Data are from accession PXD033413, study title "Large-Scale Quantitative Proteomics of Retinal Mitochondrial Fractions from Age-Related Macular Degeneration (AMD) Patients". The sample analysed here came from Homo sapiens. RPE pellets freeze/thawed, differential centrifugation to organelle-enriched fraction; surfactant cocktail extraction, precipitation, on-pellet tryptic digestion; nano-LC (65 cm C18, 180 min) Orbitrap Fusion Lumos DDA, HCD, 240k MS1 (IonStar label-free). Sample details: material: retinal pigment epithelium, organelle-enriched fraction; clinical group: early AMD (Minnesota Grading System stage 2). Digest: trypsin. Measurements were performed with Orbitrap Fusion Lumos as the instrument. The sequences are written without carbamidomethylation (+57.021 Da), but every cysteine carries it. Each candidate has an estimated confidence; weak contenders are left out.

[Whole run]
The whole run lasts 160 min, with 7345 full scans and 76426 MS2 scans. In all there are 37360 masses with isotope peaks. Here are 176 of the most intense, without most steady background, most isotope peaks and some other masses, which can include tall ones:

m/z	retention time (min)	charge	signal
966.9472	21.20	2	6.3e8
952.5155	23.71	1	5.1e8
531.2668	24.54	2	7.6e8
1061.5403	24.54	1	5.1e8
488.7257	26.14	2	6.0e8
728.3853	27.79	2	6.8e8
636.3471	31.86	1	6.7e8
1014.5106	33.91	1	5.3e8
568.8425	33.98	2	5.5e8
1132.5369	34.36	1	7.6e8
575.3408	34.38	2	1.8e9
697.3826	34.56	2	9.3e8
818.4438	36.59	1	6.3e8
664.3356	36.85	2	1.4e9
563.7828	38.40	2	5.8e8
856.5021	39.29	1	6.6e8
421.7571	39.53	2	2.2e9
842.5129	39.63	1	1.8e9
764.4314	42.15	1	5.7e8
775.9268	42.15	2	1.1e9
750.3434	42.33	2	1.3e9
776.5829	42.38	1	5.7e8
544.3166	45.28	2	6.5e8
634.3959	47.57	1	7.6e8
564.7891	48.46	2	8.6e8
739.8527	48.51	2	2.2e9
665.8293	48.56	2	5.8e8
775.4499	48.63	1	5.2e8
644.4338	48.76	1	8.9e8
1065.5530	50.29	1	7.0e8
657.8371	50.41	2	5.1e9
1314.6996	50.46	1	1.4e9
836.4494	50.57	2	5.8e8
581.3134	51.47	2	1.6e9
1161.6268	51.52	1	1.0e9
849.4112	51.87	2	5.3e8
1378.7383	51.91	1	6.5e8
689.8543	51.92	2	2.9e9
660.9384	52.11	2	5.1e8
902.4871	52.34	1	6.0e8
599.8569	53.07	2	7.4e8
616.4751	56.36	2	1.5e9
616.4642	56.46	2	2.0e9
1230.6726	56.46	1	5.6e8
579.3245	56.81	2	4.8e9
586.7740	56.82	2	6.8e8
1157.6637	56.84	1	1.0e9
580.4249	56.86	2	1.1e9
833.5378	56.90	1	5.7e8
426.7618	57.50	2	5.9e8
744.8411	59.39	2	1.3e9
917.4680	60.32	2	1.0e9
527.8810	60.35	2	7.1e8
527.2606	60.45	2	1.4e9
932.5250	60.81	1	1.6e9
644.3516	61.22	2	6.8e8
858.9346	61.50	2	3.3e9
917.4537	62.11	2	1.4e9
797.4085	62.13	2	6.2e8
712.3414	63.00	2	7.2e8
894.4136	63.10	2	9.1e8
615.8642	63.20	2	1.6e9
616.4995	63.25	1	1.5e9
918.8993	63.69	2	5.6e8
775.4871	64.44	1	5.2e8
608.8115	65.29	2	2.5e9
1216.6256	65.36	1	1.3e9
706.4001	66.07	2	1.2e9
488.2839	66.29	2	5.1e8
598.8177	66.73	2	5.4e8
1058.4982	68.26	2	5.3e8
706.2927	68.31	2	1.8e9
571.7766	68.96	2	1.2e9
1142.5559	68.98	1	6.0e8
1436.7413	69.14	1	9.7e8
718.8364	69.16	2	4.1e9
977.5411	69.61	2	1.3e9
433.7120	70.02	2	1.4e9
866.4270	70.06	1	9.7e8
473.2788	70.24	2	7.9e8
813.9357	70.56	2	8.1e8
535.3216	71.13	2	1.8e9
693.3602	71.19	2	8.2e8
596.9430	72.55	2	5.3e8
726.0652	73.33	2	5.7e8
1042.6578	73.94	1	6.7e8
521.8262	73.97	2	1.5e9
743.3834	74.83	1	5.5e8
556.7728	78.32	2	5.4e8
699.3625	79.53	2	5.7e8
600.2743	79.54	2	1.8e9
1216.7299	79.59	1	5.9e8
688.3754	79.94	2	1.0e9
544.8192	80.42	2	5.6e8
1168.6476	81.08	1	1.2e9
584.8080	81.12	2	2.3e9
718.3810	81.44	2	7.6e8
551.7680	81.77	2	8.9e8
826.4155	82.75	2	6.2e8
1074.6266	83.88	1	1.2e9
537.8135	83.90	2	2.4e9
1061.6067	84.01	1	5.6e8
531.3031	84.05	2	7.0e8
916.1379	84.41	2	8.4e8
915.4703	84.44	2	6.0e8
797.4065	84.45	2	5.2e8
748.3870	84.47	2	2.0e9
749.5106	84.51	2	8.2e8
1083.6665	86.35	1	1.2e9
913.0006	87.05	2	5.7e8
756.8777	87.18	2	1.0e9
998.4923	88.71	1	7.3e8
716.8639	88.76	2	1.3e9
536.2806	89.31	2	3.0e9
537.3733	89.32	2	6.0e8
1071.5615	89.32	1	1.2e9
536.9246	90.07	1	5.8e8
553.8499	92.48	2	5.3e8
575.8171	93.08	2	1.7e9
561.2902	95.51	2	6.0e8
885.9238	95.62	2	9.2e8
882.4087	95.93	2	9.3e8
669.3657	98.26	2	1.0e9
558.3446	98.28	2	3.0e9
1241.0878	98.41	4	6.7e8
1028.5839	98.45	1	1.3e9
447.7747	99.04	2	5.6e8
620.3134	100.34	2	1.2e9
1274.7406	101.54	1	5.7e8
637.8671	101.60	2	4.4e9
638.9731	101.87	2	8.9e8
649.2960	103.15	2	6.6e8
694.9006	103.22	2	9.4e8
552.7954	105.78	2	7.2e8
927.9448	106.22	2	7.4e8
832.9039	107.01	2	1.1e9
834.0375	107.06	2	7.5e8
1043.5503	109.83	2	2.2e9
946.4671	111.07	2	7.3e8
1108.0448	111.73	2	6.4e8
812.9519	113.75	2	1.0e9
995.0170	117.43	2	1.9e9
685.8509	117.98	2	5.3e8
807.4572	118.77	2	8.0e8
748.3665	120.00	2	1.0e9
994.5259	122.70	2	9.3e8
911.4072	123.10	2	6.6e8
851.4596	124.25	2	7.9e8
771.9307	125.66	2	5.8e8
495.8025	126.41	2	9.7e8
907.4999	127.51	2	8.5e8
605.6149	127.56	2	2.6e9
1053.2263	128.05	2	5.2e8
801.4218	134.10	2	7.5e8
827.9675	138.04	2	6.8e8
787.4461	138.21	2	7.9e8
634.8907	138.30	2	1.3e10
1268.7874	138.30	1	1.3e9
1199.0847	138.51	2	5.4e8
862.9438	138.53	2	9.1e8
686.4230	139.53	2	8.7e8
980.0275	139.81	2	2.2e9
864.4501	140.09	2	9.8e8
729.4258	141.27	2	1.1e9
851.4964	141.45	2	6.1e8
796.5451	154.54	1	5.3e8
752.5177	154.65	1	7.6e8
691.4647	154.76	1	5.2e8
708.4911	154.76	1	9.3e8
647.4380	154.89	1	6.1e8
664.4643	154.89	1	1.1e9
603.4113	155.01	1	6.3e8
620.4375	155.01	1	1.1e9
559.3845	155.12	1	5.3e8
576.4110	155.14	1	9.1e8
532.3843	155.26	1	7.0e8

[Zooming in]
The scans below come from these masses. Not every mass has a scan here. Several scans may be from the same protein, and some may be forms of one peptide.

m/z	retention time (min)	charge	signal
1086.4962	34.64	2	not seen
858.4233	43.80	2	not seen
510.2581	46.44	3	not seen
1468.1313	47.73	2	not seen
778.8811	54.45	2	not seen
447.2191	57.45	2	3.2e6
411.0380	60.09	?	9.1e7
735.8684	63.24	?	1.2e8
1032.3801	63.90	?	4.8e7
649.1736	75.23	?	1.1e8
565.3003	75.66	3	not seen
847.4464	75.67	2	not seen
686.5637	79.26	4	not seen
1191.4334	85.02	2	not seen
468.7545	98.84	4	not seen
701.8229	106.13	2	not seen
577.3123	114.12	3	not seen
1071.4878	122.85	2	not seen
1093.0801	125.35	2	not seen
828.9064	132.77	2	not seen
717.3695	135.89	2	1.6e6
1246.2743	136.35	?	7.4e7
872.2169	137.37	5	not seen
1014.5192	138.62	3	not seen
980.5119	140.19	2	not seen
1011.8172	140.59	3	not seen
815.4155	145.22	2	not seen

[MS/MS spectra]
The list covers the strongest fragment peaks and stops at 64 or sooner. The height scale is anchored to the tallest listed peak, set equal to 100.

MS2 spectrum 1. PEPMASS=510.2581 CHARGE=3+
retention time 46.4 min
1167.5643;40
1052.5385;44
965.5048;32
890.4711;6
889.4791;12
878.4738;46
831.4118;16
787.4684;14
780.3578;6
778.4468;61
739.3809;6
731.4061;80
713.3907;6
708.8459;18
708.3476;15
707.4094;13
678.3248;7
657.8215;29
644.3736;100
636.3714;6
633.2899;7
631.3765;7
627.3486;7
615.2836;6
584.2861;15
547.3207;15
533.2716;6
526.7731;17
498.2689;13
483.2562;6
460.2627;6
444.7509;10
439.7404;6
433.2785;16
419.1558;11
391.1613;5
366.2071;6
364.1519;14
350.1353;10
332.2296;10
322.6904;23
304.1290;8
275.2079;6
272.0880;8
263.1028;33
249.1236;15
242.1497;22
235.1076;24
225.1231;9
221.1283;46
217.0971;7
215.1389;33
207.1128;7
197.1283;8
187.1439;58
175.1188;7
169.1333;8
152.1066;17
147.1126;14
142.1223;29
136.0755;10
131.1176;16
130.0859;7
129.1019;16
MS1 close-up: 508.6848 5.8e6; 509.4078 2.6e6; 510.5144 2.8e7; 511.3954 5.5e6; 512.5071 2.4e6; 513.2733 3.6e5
Peak annotations: 129.1019 y1-H2O; 130.0859 y1-NH3; 147.1126 y1; 187.1439 a2; 197.1283 b2-H2O; 207.1128 int(SF-CO); 215.1389 b2; 217.0971 int(SF-H2O); 221.1283 int(TF-CO); 235.1076 int(SF); 249.1236 int(TF); 263.1028 int(FD); 275.2079 y2; 322.6904 y6++; 332.2296 y3; 350.1353 int(FDS); 364.1519 int(TFD); 366.2071 y7++; 433.2785 y4; 439.7404 y8++; 483.2562 y9++; 498.2689 int(PNTGK); 526.7731 y10++; 547.3207 y5; 584.2861 y11++; 627.3486 y6-NH3; 633.2899 b6-H2O; 644.3736 y6; 657.8215 y12++; 708.3476 y13++; 708.8459 y13++ iso1; 713.3907 y7-H2O; 731.4061 y7; 780.3578 b7-H2O; 878.4738 y8; 965.5048 y9; 1052.5385 y10; 1167.5643 y11
Best match: LTFDSSFSPNTGKK (almost certain)

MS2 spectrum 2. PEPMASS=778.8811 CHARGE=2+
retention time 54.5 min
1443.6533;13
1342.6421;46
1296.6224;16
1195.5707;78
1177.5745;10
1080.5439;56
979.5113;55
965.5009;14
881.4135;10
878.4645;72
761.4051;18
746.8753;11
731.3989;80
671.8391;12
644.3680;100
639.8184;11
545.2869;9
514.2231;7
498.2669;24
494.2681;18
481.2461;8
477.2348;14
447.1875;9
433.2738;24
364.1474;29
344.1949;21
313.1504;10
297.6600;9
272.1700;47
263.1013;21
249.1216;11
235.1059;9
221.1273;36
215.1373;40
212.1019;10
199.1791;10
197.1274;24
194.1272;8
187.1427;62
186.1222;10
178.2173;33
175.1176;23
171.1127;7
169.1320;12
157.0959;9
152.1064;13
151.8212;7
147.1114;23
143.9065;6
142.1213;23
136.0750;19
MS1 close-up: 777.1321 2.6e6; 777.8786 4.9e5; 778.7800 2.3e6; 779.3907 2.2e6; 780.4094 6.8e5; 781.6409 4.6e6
Relative to scan 1, this peptide measures about 28.00 Da heavier. The peaks in common include that scan's b2, y1, y4, y6, y7, y8 and y9. Moved by the same mass: scan 1's y11 to 1195.5707.
Peak annotations: 147.1114 y1; 186.1222 int(GK); 187.1427 a2; 197.1274 b2-H2O; 212.1019 int(PN); 215.1373 b2; 221.1273 int(TF-CO); 235.1059 int(SF); 249.1216 int(TF); 263.1013 int(FD); 313.1504 int(PNT); 344.1949 b3-H2O; 364.1474 int(TFD); 433.2738 y4; 477.2348 b4; 498.2669 int(PNTGK); 644.3680 y6; 731.3989 y7; 878.4645 y8; 965.5009 y9; 1195.5707 y11; 1443.6533 y13
Best match: LTFDS(+27.99)SFSPNTGKK (highly likely)

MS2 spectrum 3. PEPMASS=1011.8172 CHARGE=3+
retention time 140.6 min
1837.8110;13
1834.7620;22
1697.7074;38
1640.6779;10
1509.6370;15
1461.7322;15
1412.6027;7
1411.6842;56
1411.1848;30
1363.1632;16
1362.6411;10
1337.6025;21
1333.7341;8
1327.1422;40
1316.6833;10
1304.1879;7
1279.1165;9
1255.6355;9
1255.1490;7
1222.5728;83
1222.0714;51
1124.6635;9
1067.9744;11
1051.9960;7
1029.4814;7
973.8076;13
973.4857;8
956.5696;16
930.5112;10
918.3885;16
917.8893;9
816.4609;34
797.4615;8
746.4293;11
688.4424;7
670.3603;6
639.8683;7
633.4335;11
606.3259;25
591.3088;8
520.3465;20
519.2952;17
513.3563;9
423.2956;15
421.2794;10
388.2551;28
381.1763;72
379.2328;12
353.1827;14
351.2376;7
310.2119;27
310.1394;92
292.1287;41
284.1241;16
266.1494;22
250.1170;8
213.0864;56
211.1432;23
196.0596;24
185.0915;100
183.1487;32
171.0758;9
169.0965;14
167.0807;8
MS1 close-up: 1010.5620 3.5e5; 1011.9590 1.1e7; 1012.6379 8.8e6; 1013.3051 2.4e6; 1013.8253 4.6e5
Peak annotations: 169.0965 int(PA); 183.1487 int(PL-CO); 185.0915 a2; 211.1432 int(PL); 213.0864 b2; 266.1494 int(PPA); 292.1287 b3-H2O; 310.1394 b3; 310.2119 int(PLV); 353.1827 a4; 379.2328 int(PAPL); 381.1763 b4; 388.2551 y4; 421.2794 int(PLPL); 423.2956 int(LPLV); 519.2952 y5; 520.3465 int(PLPLV); 591.3088 b6; 606.3259 y6; 633.4335 int(PLPLVI); 670.3603 b7-H2O; 746.4293 int(PLVIWH); 816.4609 y8; 917.8893 y17++; 918.3885 y17++ iso1; 930.5112 y9; 1222.0714 y22++; 1222.5728 y22++ iso1; 1327.1422 y24++; 1337.6025 y12; 1362.6411 y25++; 1411.1848 y26++; 1411.6842 y26++ iso1; 1509.6370 y14; 1640.6779 y15; 1697.7074 y16; 1834.7620 y17
Best match: DPPAPLPLVIWHGMGDSCCNPLSMGAIK (almost certain)

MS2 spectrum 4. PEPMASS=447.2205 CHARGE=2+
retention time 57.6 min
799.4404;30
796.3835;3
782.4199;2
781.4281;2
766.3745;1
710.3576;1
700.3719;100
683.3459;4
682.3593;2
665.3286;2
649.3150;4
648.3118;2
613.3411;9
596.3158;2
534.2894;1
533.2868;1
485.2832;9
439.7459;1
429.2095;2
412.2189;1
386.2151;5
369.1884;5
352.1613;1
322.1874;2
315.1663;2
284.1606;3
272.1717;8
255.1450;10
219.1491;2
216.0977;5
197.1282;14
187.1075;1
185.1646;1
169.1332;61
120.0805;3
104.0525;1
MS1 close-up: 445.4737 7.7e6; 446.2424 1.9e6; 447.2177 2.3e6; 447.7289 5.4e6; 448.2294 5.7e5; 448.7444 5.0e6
Peak annotations: none
Best match: unassigned

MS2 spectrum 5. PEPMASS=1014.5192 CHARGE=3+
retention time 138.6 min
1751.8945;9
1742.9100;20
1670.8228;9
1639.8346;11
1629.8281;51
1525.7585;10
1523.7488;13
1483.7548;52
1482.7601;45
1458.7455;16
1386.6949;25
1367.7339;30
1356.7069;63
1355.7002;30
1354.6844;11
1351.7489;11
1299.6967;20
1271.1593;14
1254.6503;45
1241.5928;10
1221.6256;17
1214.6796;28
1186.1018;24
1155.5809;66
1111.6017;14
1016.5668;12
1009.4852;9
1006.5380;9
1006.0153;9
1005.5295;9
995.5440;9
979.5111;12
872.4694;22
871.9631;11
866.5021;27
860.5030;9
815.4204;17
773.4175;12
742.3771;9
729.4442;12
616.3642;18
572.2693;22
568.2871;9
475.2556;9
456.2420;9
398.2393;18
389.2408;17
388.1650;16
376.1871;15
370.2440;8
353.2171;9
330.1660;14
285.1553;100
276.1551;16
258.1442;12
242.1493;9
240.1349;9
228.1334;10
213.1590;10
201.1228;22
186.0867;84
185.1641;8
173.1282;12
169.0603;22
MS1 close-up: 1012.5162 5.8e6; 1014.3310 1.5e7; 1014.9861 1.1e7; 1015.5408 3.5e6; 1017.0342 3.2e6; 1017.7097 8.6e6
Peak annotations: 228.1334 b2; 388.1650 b3; 1111.6017 b10-H2O; 1186.1018 y20++; 1221.6256 y21++; 1271.1593 y22++; 1386.6949 y12; 1523.7488 y13; 1670.8228 y14
Best match: LNCLVAPTLFLEFHGSQQALEEQLQR (highly likely)

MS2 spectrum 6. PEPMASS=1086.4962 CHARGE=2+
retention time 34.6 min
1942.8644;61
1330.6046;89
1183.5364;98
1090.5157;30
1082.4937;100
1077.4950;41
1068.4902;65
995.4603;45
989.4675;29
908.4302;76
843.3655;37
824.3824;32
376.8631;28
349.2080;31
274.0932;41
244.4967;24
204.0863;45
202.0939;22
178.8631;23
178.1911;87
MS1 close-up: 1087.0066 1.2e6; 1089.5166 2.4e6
Peak annotations: 349.2080 y3; 824.3824 b8-H2O; 908.4302 y9; 989.4675 b9; 995.4603 y10; 1077.4950 prec-H2O++; 1082.4937 y11; 1090.5157 b10; 1183.5364 y12; 1330.6046 y13; 1942.8644 y19
Best match: TKSEN(-17.03)GLEFTSSGSANTETTK (less likely)

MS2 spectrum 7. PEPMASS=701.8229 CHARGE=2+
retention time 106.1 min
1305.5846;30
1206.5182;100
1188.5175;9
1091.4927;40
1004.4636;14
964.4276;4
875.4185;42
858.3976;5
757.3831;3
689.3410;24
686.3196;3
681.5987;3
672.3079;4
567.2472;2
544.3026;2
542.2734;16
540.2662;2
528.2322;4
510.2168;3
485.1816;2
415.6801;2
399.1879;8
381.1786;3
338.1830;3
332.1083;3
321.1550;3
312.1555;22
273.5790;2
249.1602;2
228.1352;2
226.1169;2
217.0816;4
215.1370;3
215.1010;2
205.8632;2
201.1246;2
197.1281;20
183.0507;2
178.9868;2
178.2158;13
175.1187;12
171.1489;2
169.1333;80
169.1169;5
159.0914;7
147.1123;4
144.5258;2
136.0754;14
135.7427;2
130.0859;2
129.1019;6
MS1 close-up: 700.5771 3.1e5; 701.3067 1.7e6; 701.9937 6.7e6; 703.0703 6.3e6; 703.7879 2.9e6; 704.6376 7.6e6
Peak annotations: 136.0754 immonium Y; 159.0914 immonium W; 169.1333 a2; 175.1187 y1; 197.1281 b2; 215.1010 int(VD); 217.0816 int(SE); 312.1555 b3; 321.1550 y2-NH3; 332.1083 int(DSE); 338.1830 y2; 381.1786 b4-H2O; 399.1879 b4; 510.2168 b5-H2O; 528.2322 b5; 542.2734 y4; 672.3079 y5-NH3; 689.3410 y5; 858.3976 y6-NH3; 875.4185 y6; 1004.4636 y7; 1091.4927 y8; 1188.5175 y9-H2O; 1206.5182 y9; 1305.5846 y10
Best match: PVDSEWFGFYR (almost certain)

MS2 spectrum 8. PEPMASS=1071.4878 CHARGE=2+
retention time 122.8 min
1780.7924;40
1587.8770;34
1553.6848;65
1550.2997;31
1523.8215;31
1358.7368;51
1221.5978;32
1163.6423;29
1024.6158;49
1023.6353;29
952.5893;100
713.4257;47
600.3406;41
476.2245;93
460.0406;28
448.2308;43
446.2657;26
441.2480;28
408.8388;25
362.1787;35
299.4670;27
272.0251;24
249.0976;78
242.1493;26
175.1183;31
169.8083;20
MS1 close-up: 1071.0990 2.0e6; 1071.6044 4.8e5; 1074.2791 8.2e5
Peak annotations: 175.1183 y1; 242.1493 int(IAG); 249.0976 b2; 362.1787 b3; 448.2308 a4; 476.2245 b4; 600.3406 y6; 713.4257 y7; 1221.5978 y11; 1553.6848 y14; 1780.7924 y16
Best match: (-18.01)-EHINLGCDMDFDIAGPSIR (about even)

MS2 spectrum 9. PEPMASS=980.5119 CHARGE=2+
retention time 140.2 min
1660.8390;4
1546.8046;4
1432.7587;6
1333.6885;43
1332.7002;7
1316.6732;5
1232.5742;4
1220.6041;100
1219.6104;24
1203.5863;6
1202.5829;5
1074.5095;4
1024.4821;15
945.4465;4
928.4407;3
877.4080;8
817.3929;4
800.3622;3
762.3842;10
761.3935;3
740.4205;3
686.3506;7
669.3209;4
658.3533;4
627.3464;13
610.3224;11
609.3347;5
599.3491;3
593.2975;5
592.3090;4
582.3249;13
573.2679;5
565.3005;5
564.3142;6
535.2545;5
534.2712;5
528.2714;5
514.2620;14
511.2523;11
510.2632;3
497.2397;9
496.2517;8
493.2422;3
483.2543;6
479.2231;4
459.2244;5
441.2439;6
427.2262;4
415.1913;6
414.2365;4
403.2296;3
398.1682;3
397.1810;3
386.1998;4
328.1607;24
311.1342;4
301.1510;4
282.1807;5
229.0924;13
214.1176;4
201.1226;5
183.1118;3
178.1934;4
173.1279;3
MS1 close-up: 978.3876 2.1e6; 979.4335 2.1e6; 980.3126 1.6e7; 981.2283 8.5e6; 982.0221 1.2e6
Peak annotations: 173.1279 a2; 183.1118 b2-H2O; 201.1226 b2; 214.1176 int(VN); 229.0924 int(NN); 282.1807 b3-H2O; 301.1510 int(SVN); 328.1607 int(VNN); 386.1998 y3-NH3; 403.2296 y3; 414.2365 b4; 415.1913 int(SVNN); 441.2439 int(NNVL); 459.2244 int(PVFD); 510.2632 b5-H2O; 511.2523 b5-NH3; 528.2714 b5; 534.2712 y4; 599.3491 a6; 609.3347 b6-H2O; 610.3224 b6-NH3; 627.3464 b6; 740.4205 b7; 762.3842 y6; 877.4080 y7; 1024.4821 y8; 1202.5829 y10-H2O; 1203.5863 y10-NH3; 1220.6041 y10; 1316.6732 y11-NH3; 1333.6885 y11; 1432.7587 y12; 1546.8046 y13; 1660.8390 y14
Best match: ISVNNVLPVFDN(+0.98)LMQQK (highly likely)

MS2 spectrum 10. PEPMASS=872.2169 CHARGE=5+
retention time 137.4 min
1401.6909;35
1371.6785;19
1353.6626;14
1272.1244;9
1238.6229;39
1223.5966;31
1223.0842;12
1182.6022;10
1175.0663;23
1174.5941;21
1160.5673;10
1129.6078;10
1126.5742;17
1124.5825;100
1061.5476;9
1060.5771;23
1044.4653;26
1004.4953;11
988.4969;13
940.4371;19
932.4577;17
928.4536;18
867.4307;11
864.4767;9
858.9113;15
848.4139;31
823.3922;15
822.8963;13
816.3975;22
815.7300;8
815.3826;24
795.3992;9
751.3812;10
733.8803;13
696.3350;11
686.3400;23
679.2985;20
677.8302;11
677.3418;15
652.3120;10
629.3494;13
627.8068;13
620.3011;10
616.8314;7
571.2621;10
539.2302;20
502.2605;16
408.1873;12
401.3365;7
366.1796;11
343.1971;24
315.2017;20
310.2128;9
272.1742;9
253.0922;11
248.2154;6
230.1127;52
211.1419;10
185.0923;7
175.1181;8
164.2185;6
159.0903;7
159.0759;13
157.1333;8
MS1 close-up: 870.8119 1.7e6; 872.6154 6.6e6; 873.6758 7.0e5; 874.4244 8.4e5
Peak annotations: 175.1181 y1; 253.0922 b2; 310.2128 int(PLV); 366.1796 b3; 502.2605 y4; 571.2621 b10++; 627.8068 b11++; 677.3418 b12++; 677.8302 y12-NH3++; 686.3400 y12++; 696.3350 y6; 733.8803 b13++; 795.3992 y7; 815.7300 y21+++; 822.8963 y14++; 823.3922 y14++ iso1; 932.4577 y8; 1044.4653 b9; 1160.5673 y10; 1223.0842 y21++; 1223.5966 y21++ iso1; 1353.6626 b12; 1371.6785 y12
Best match: DHLPPPEEEPLVLMCGPPPMIQYACLPNLDHVGHPTER via the M+1 peak (less likely) / DHLPPPEEEPLVLMCGPPPMIQYACLPN(+0.98)LDHVGHPTER (less likely) / DHLPPPEEEPLVLMCGPPPMIQ(+0.98)YACLPNLDHVGHPTER (less likely)

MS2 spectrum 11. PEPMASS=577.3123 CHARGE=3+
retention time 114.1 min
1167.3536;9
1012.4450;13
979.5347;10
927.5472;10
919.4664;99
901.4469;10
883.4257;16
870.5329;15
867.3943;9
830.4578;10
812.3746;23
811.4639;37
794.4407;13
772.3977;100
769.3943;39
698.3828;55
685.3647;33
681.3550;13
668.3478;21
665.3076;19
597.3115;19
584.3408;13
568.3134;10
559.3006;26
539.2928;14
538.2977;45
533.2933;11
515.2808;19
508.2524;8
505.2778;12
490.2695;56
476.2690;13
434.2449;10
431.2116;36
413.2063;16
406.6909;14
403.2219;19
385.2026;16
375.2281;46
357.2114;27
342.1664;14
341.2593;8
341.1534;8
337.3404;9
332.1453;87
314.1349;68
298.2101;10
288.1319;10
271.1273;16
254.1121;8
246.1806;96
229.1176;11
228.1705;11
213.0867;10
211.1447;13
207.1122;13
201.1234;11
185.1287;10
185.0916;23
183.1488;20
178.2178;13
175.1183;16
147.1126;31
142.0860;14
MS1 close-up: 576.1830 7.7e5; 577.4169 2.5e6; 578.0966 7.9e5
Peak annotations: 175.1183 y1; 341.2593 b3; 538.2977 y4; 584.3408 b5; 668.3478 y5-NH3; 681.3550 b6-NH3; 685.3647 y5; 698.3828 b6; 769.3943 b13-H2O++; 772.3977 y6; 794.4407 b7-NH3; 811.4639 b7; 901.4469 y7-H2O; 919.4664 y7
Best match: KLVDQNIFSFYLSR (almost certain)

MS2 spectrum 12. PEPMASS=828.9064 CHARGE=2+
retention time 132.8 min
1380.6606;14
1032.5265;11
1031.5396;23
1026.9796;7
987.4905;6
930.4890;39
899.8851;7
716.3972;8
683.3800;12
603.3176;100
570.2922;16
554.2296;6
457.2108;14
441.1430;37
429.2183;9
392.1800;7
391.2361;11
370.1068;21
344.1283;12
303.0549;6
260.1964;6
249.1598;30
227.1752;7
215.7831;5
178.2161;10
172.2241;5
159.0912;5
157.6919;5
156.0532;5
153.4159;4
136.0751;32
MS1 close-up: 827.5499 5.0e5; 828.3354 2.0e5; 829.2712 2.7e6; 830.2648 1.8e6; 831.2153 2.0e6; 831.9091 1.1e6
Peak annotations: 136.0751 immonium Y; 159.0912 immonium W; 249.1598 a2; 260.1964 y2; 392.1800 b3; 930.4890 y7; 1031.5396 y8; 1380.6606 y11
Best match: YLDSFTPCWLNLK (highly likely)

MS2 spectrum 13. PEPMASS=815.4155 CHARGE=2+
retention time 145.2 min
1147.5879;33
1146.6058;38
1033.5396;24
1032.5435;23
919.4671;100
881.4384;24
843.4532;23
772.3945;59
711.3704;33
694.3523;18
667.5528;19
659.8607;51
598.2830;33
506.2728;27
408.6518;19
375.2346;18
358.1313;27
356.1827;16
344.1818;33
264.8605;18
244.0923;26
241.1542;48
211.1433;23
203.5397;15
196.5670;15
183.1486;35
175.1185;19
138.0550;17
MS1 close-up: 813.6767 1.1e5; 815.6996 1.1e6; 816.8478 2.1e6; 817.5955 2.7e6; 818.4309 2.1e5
Against scan 11, this peptide measures about 100.10 Da lighter. The peaks in common include scan 11's y1, y6 and y7. Moved by the same mass: that scan's b3 to 241.1542 (b2 here), b6 to 598.2830 (b5 here), b7 to 711.3704 (b6 here).
Peak annotations: 175.1185 y1; 241.1542 b2; 244.0923 int(DQ); 356.1827 b3; 375.2346 y3; 598.2830 b5; 694.3523 b6-NH3; 711.3704 b6; 772.3945 y6; 919.4671 y7; 1032.5435 y8; 1033.5396 y8 iso1; 1146.6058 y9
Best match: (+27.99)-LVDQNIFSFYLSR (highly likely)

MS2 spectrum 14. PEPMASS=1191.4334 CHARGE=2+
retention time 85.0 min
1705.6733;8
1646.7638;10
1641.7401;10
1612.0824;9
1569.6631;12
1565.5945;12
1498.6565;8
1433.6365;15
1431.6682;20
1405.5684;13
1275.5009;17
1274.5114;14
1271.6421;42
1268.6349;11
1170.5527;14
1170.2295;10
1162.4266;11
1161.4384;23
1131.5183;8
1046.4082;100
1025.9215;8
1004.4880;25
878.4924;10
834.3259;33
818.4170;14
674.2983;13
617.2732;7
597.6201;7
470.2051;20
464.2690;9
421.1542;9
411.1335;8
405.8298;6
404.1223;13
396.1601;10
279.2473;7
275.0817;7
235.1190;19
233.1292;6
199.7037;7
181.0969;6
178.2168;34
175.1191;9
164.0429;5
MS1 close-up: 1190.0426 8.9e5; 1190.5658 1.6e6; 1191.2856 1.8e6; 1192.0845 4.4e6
Peak annotations: 396.1601 b3-H2O; 404.1223 int(CNE); 411.1335 int(SYC); 470.2051 y3; 617.2732 y4; 674.2983 y5; 834.3259 y6; 1046.4082 y8; 1161.4384 y9; 1274.5114 y10; 1405.5684 y11; 1565.5945 y12
Best match: YSYCNECMLDPDCGFCYK (almost certain)
Probably co-isolated: EWPYCSQCPAVWNGSGAVSAR, charge 2, m/z 1191.52; its peaks: 175.1191 y1; 818.4170 y9; 1004.4880 y10; 1271.6421 y13; 1646.7638 y16

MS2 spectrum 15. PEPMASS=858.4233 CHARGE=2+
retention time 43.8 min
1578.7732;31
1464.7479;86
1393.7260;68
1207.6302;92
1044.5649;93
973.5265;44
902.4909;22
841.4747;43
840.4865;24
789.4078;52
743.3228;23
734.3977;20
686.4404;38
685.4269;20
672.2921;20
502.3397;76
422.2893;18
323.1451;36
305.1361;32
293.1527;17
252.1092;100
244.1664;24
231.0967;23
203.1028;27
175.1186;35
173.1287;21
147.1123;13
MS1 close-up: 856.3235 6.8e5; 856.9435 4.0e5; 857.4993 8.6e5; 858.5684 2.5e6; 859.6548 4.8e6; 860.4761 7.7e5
Peak annotations: 147.1123 y1; 252.1092 b2; 305.1361 b3-H2O; 323.1451 b3; 672.2921 b5; 743.3228 b6; 789.4078 y7; 902.4909 y8; 973.5265 y9; 1044.5649 y10; 1207.6302 y11; 1393.7260 y12; 1464.7479 y13; 1578.7732 y14
Best match: HNAWYAALATRPGCK (almost certain)

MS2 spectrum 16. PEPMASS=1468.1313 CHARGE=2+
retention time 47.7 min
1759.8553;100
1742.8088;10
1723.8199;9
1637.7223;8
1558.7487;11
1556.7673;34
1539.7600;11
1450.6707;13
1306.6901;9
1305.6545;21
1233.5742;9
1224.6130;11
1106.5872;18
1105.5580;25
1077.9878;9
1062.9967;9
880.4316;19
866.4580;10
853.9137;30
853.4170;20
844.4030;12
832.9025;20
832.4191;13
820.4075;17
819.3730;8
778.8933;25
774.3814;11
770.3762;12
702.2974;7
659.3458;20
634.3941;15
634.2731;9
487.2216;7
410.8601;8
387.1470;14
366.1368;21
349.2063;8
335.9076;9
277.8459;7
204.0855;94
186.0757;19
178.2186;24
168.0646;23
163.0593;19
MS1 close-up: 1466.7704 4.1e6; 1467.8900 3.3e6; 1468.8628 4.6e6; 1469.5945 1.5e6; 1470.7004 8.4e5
Peak annotations: 168.0646 HexNAc-2H2O oxonium; 186.0757 HexNAc-H2O oxonium; 204.0855 HexNAc oxonium; 366.1368 HexHexNAc oxonium; 659.3458 y5; 774.3814 y6; 778.8933 Y0++; 880.4316 b8-H2O; 1062.9967 Y3++; 1105.5580 y9; 1305.6545 y11; 1556.7673 Y0; 1759.8553 Y1
Best match: N(+1378.48)HSIFLADINQER (highly likely)

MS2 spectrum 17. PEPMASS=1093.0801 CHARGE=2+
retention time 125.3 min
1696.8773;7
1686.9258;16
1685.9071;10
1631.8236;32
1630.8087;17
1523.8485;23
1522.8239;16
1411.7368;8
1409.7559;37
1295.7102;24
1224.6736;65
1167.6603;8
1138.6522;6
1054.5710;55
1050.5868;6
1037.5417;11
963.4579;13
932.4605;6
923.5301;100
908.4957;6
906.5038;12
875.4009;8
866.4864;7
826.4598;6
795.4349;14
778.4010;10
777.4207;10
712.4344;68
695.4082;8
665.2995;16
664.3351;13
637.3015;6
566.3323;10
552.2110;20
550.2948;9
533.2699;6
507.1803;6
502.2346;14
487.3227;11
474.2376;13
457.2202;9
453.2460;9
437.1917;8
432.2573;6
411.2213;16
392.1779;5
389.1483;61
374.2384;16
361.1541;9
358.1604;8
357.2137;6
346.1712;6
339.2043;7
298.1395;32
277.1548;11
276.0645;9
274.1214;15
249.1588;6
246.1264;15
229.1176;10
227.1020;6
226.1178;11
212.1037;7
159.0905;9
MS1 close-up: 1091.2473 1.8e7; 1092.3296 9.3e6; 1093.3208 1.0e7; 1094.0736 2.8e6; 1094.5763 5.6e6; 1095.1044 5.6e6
Peak annotations: none
Best match: no confident match
Part of the spectrum fits: LDCIYLNAGIMPNPQLNIK, charge 2, m/z 1094.06; its peaks: 229.1176 b2; 374.2384 y3; 389.1483 b3; 487.3227 y4; 502.2346 b4; 665.2995 b5; 712.4344 y6; 923.5301 y8; 963.4579 b8; 1054.5710 y9; 1167.6603 y10; 1224.6736 y11; 1295.7102 y12; 1409.7559 y13; 1685.9071 y15

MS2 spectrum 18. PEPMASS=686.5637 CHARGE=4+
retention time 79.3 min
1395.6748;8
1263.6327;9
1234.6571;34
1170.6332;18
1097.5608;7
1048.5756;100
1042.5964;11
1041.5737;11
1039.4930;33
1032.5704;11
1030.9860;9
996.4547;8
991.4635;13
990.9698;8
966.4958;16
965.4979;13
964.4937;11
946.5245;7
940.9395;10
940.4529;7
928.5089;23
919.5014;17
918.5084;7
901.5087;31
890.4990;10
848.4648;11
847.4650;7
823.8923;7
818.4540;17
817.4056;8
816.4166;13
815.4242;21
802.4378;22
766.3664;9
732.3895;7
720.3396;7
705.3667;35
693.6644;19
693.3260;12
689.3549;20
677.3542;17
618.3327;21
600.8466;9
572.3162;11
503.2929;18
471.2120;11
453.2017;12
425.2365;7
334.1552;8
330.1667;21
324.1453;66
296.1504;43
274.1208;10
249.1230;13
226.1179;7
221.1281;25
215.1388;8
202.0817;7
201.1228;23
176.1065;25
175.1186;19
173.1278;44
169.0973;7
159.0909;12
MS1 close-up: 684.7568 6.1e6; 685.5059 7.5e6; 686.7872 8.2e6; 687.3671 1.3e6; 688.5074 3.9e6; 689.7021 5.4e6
Peak annotations: 159.0909 immonium W; 175.1186 y1; 221.1281 a2; 249.1230 b2; 618.3327 y5; 693.3260 y18+++; 693.6644 y18+++ iso1; 705.3667 y6; 766.3664 y13++; 818.4540 y7; 940.4529 y16++; 990.9698 y17++; 991.4635 y17++ iso1; 1030.9860 y18-NH3++; 1039.4930 y18++; 1263.6327 y11
Best match: FTNSDTPTSFNHMDSDKLSGLWSR (highly likely)

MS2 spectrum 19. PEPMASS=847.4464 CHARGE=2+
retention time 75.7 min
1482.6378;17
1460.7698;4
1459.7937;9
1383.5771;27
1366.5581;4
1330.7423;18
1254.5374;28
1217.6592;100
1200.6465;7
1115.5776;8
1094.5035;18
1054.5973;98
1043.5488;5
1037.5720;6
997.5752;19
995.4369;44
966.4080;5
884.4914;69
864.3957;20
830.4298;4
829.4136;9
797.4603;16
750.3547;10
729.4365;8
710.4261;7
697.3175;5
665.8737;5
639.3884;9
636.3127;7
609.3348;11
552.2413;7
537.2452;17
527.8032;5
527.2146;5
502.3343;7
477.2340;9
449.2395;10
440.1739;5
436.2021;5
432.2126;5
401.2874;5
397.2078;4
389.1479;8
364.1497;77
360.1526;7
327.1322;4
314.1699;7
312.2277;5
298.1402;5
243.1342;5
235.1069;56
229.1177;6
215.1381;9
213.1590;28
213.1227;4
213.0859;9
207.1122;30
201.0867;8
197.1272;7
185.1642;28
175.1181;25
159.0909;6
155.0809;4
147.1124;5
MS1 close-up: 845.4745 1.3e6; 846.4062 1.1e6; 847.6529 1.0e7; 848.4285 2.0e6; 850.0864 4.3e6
Peak annotations: 175.1181 y1; 197.1272 int(TL-H2O); 201.0867 int(AE); 207.1122 a2; 215.1381 int(TL); 235.1069 b2; 243.1342 int(EI); 314.1699 int(AEI); 364.1497 b3; 401.2874 y3; 449.2395 a4; 477.2340 b4; 502.3343 y4; 527.8032 y10++; 609.3348 y11++; 639.3884 y5; 665.8737 y12++; 697.3175 b6; 710.4261 y6; 797.4603 y7; 884.4914 y8; 997.5752 y9; 1037.5720 y10-NH3; 1054.5973 y10; 1217.6592 y11; 1330.7423 y12; 1459.7937 y13
Best match: YAEIYGISSAHTLLR (almost certain)
Probably co-isolated: LVVECVMNNVTCTR, charge 2, m/z 847.90; its peaks: 213.1590 b2; 312.2277 b3; 537.2452 y4; 636.3127 y5; 750.3547 y6; 864.3957 y7; 995.4369 y8; 1094.5035 y9; 1254.5374 y10; 1383.5771 y11; 1482.6378 y12

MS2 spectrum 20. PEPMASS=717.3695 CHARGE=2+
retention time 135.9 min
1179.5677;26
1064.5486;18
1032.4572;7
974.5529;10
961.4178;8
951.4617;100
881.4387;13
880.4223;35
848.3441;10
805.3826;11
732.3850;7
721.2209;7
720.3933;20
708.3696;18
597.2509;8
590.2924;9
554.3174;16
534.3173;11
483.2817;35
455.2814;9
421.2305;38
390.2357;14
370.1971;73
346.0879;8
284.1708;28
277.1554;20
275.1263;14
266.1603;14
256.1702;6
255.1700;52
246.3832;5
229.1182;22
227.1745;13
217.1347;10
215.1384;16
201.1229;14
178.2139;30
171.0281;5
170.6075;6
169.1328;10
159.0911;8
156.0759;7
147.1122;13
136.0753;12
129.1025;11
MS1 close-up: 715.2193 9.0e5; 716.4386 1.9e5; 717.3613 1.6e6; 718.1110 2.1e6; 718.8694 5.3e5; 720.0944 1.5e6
Peak annotations: 129.1025 y1-H2O; 147.1122 y1; 159.0911 immonium W; 201.1229 int(LD-CO); 227.1745 a2; 229.1182 int(LD); 255.1700 b2; 266.1603 y2-H2O; 275.1263 int(HH); 284.1708 y2; 370.1971 b3; 421.2305 y3; 483.2817 b4; 534.3173 y4; 554.3174 b5; 590.2924 y9++; 708.3696 prec-H2O++; 720.3933 y5; 880.4223 y6; 951.4617 y7; 1064.5486 y8; 1179.5677 y9
Best match: (+27.99)-LLDIACWIHHK (highly likely)

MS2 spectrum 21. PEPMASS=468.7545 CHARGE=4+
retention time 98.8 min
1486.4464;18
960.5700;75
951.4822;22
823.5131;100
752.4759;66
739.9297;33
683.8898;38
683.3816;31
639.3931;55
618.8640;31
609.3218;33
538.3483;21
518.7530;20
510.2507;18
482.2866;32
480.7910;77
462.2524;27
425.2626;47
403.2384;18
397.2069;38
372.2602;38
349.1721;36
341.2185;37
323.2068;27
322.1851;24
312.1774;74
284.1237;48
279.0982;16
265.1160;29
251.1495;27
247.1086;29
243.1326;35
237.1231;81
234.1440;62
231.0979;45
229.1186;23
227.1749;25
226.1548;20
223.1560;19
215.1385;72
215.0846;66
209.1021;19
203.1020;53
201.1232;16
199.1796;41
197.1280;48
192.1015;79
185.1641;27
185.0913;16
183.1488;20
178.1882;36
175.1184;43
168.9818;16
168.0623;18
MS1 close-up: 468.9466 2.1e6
Peak annotations: 175.1184 y1; 237.1231 a2; 247.1086 b2-H2O; 265.1160 b2; 312.1774 y2; 322.1851 int(IHA); 425.2626 y3; 480.7910 y8++; 538.3483 y4; 618.8640 y10++; 639.3931 y5; 683.3816 y11++; 739.9297 y12++; 752.4759 y6; 823.5131 y7; 960.5700 y8
Best match: YTELEYIHALTLLHR (almost certain)

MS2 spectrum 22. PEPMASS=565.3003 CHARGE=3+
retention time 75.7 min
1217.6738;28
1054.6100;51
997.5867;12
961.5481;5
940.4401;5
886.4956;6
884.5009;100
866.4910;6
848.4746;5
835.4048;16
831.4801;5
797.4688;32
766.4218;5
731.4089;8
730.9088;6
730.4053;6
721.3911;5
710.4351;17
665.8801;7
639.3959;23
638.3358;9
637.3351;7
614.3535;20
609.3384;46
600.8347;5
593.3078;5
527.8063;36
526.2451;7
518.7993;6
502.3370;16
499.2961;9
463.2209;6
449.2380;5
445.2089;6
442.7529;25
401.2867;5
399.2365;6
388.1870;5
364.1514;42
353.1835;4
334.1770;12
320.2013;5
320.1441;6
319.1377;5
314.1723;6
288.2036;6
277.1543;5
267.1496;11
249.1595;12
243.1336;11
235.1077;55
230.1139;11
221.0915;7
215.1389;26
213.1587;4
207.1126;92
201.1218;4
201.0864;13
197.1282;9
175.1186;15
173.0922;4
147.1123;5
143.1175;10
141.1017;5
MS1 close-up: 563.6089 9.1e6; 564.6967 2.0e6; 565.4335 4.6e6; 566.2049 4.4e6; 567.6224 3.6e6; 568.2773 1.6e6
The same neutral mass as scan 19, at another charge and at about the same time. Recurring here: scan 19's y7, y8, y9, y10, y10++, y11, y11++ and y12++.
Peak annotations: 173.0922 int(AE-CO); 175.1186 y1; 197.1282 int(TL-H2O); 201.0864 int(AE); 207.1126 a2; 215.1389 int(TL); 221.0915 int(YG); 235.1077 b2; 243.1336 int(EI); 249.1595 int(IY-CO); 277.1543 int(IY); 288.2036 y2; 314.1723 int(AEI); 320.2013 y5++; 334.1770 int(IYG); 364.1514 b3; 399.2365 y7++; 401.2867 y3; 442.7529 y8++; 463.2209 int(EIYG); 499.2961 y9++; 502.3370 y4; 518.7993 y10-H2O++; 527.8063 y10++; 609.3384 y11++; 639.3959 y5; 665.8801 y12++; 710.4351 y6; 721.3911 y13-H2O++; 730.4053 y13++; 730.9088 y13++ iso1; 731.4089 y13++ iso2; 797.4688 y7; 866.4910 y8-H2O; 884.5009 y8; 997.5867 y9; 1054.6100 y10; 1217.6738 y11
Best match: YAEIYGISSAHTLLR (almost certain)

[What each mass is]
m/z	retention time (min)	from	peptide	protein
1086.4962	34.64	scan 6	TKSEN(-17.03)GLEFTSSGSANTETTK (only a guess)	VDAC1, if the peptide is right
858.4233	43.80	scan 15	HNAWYAALATRPGCK	LDHD
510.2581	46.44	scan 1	LTFDSSFSPNTGKK	VDAC1
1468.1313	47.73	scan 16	N(+1378.48)HSIFLADINQER	PPT1
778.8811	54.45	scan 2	LTFDS(+27.99)SFSPNTGKK	VDAC1
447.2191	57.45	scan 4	no label	-
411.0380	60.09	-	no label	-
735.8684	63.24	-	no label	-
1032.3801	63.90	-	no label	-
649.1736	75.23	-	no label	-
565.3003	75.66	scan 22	YAEIYGISSAHTLLR	AASS
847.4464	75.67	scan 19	YAEIYGISSAHTLLR	AASS
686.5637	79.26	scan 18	FTNSDTPTSFNHMDSDKLSGLWSR	TOR1AIP2
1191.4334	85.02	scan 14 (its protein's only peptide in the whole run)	YSYCNECMLDPDCGFCYK	SLC2A13 (rests on one peptide)
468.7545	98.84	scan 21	YTELEYIHALTLLHR	EXOC4
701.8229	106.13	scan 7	PVDSEWFGFYR	PPT1
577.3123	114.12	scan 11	KLVDQNIFSFYLSR	CTSD
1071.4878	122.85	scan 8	(-18.01)-EHINLGCDMDFDIAGPSIR (only a guess)	VDAC1, if the peptide is right
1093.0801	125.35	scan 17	no label	-
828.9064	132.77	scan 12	YLDSFTPCWLNLK	TXNDC16
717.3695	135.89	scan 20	(+27.99)-LLDIACWIHHK	CTSD
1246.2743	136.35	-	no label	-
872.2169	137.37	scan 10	DHLPPPEEEPLVLMCGPPPMIQYACLPNLDHVGHPTER via the M+1 peak (only a guess)	CYB5R3, if the peptide is right
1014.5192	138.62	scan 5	LNCLVAPTLFLEFHGSQQALEEQLQR	LDHD
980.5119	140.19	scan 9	ISVNNVLPVFDN(+0.98)LMQQK	CTSD
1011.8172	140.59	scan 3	DPPAPLPLVIWHGMGDSCCNPLSMGAIK	PPT1
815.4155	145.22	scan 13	(+27.99)-LVDQNIFSFYLSR	CTSD

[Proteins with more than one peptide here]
- Scans 3, 7 and 16: 3 peptides of Palmitoyl-protein thioesterase 1 (PPT1, P50897). These scans cover residues 28-55, 197-209 and 238-248 of its 306 residues.
- Scans 5 and 15: 2 peptides of Probable D-lactate dehydrogenase, mitochondrial (LDHD, Q86WU2). These scans cover residues 316-341 and 371-385 of its 507 residues.
- Scans 9, 11, 13 and 20: 4 peptides of Cathepsin D (CTSD, P07339). These scans cover residues 112-122 and 206-235 of its 412 residues.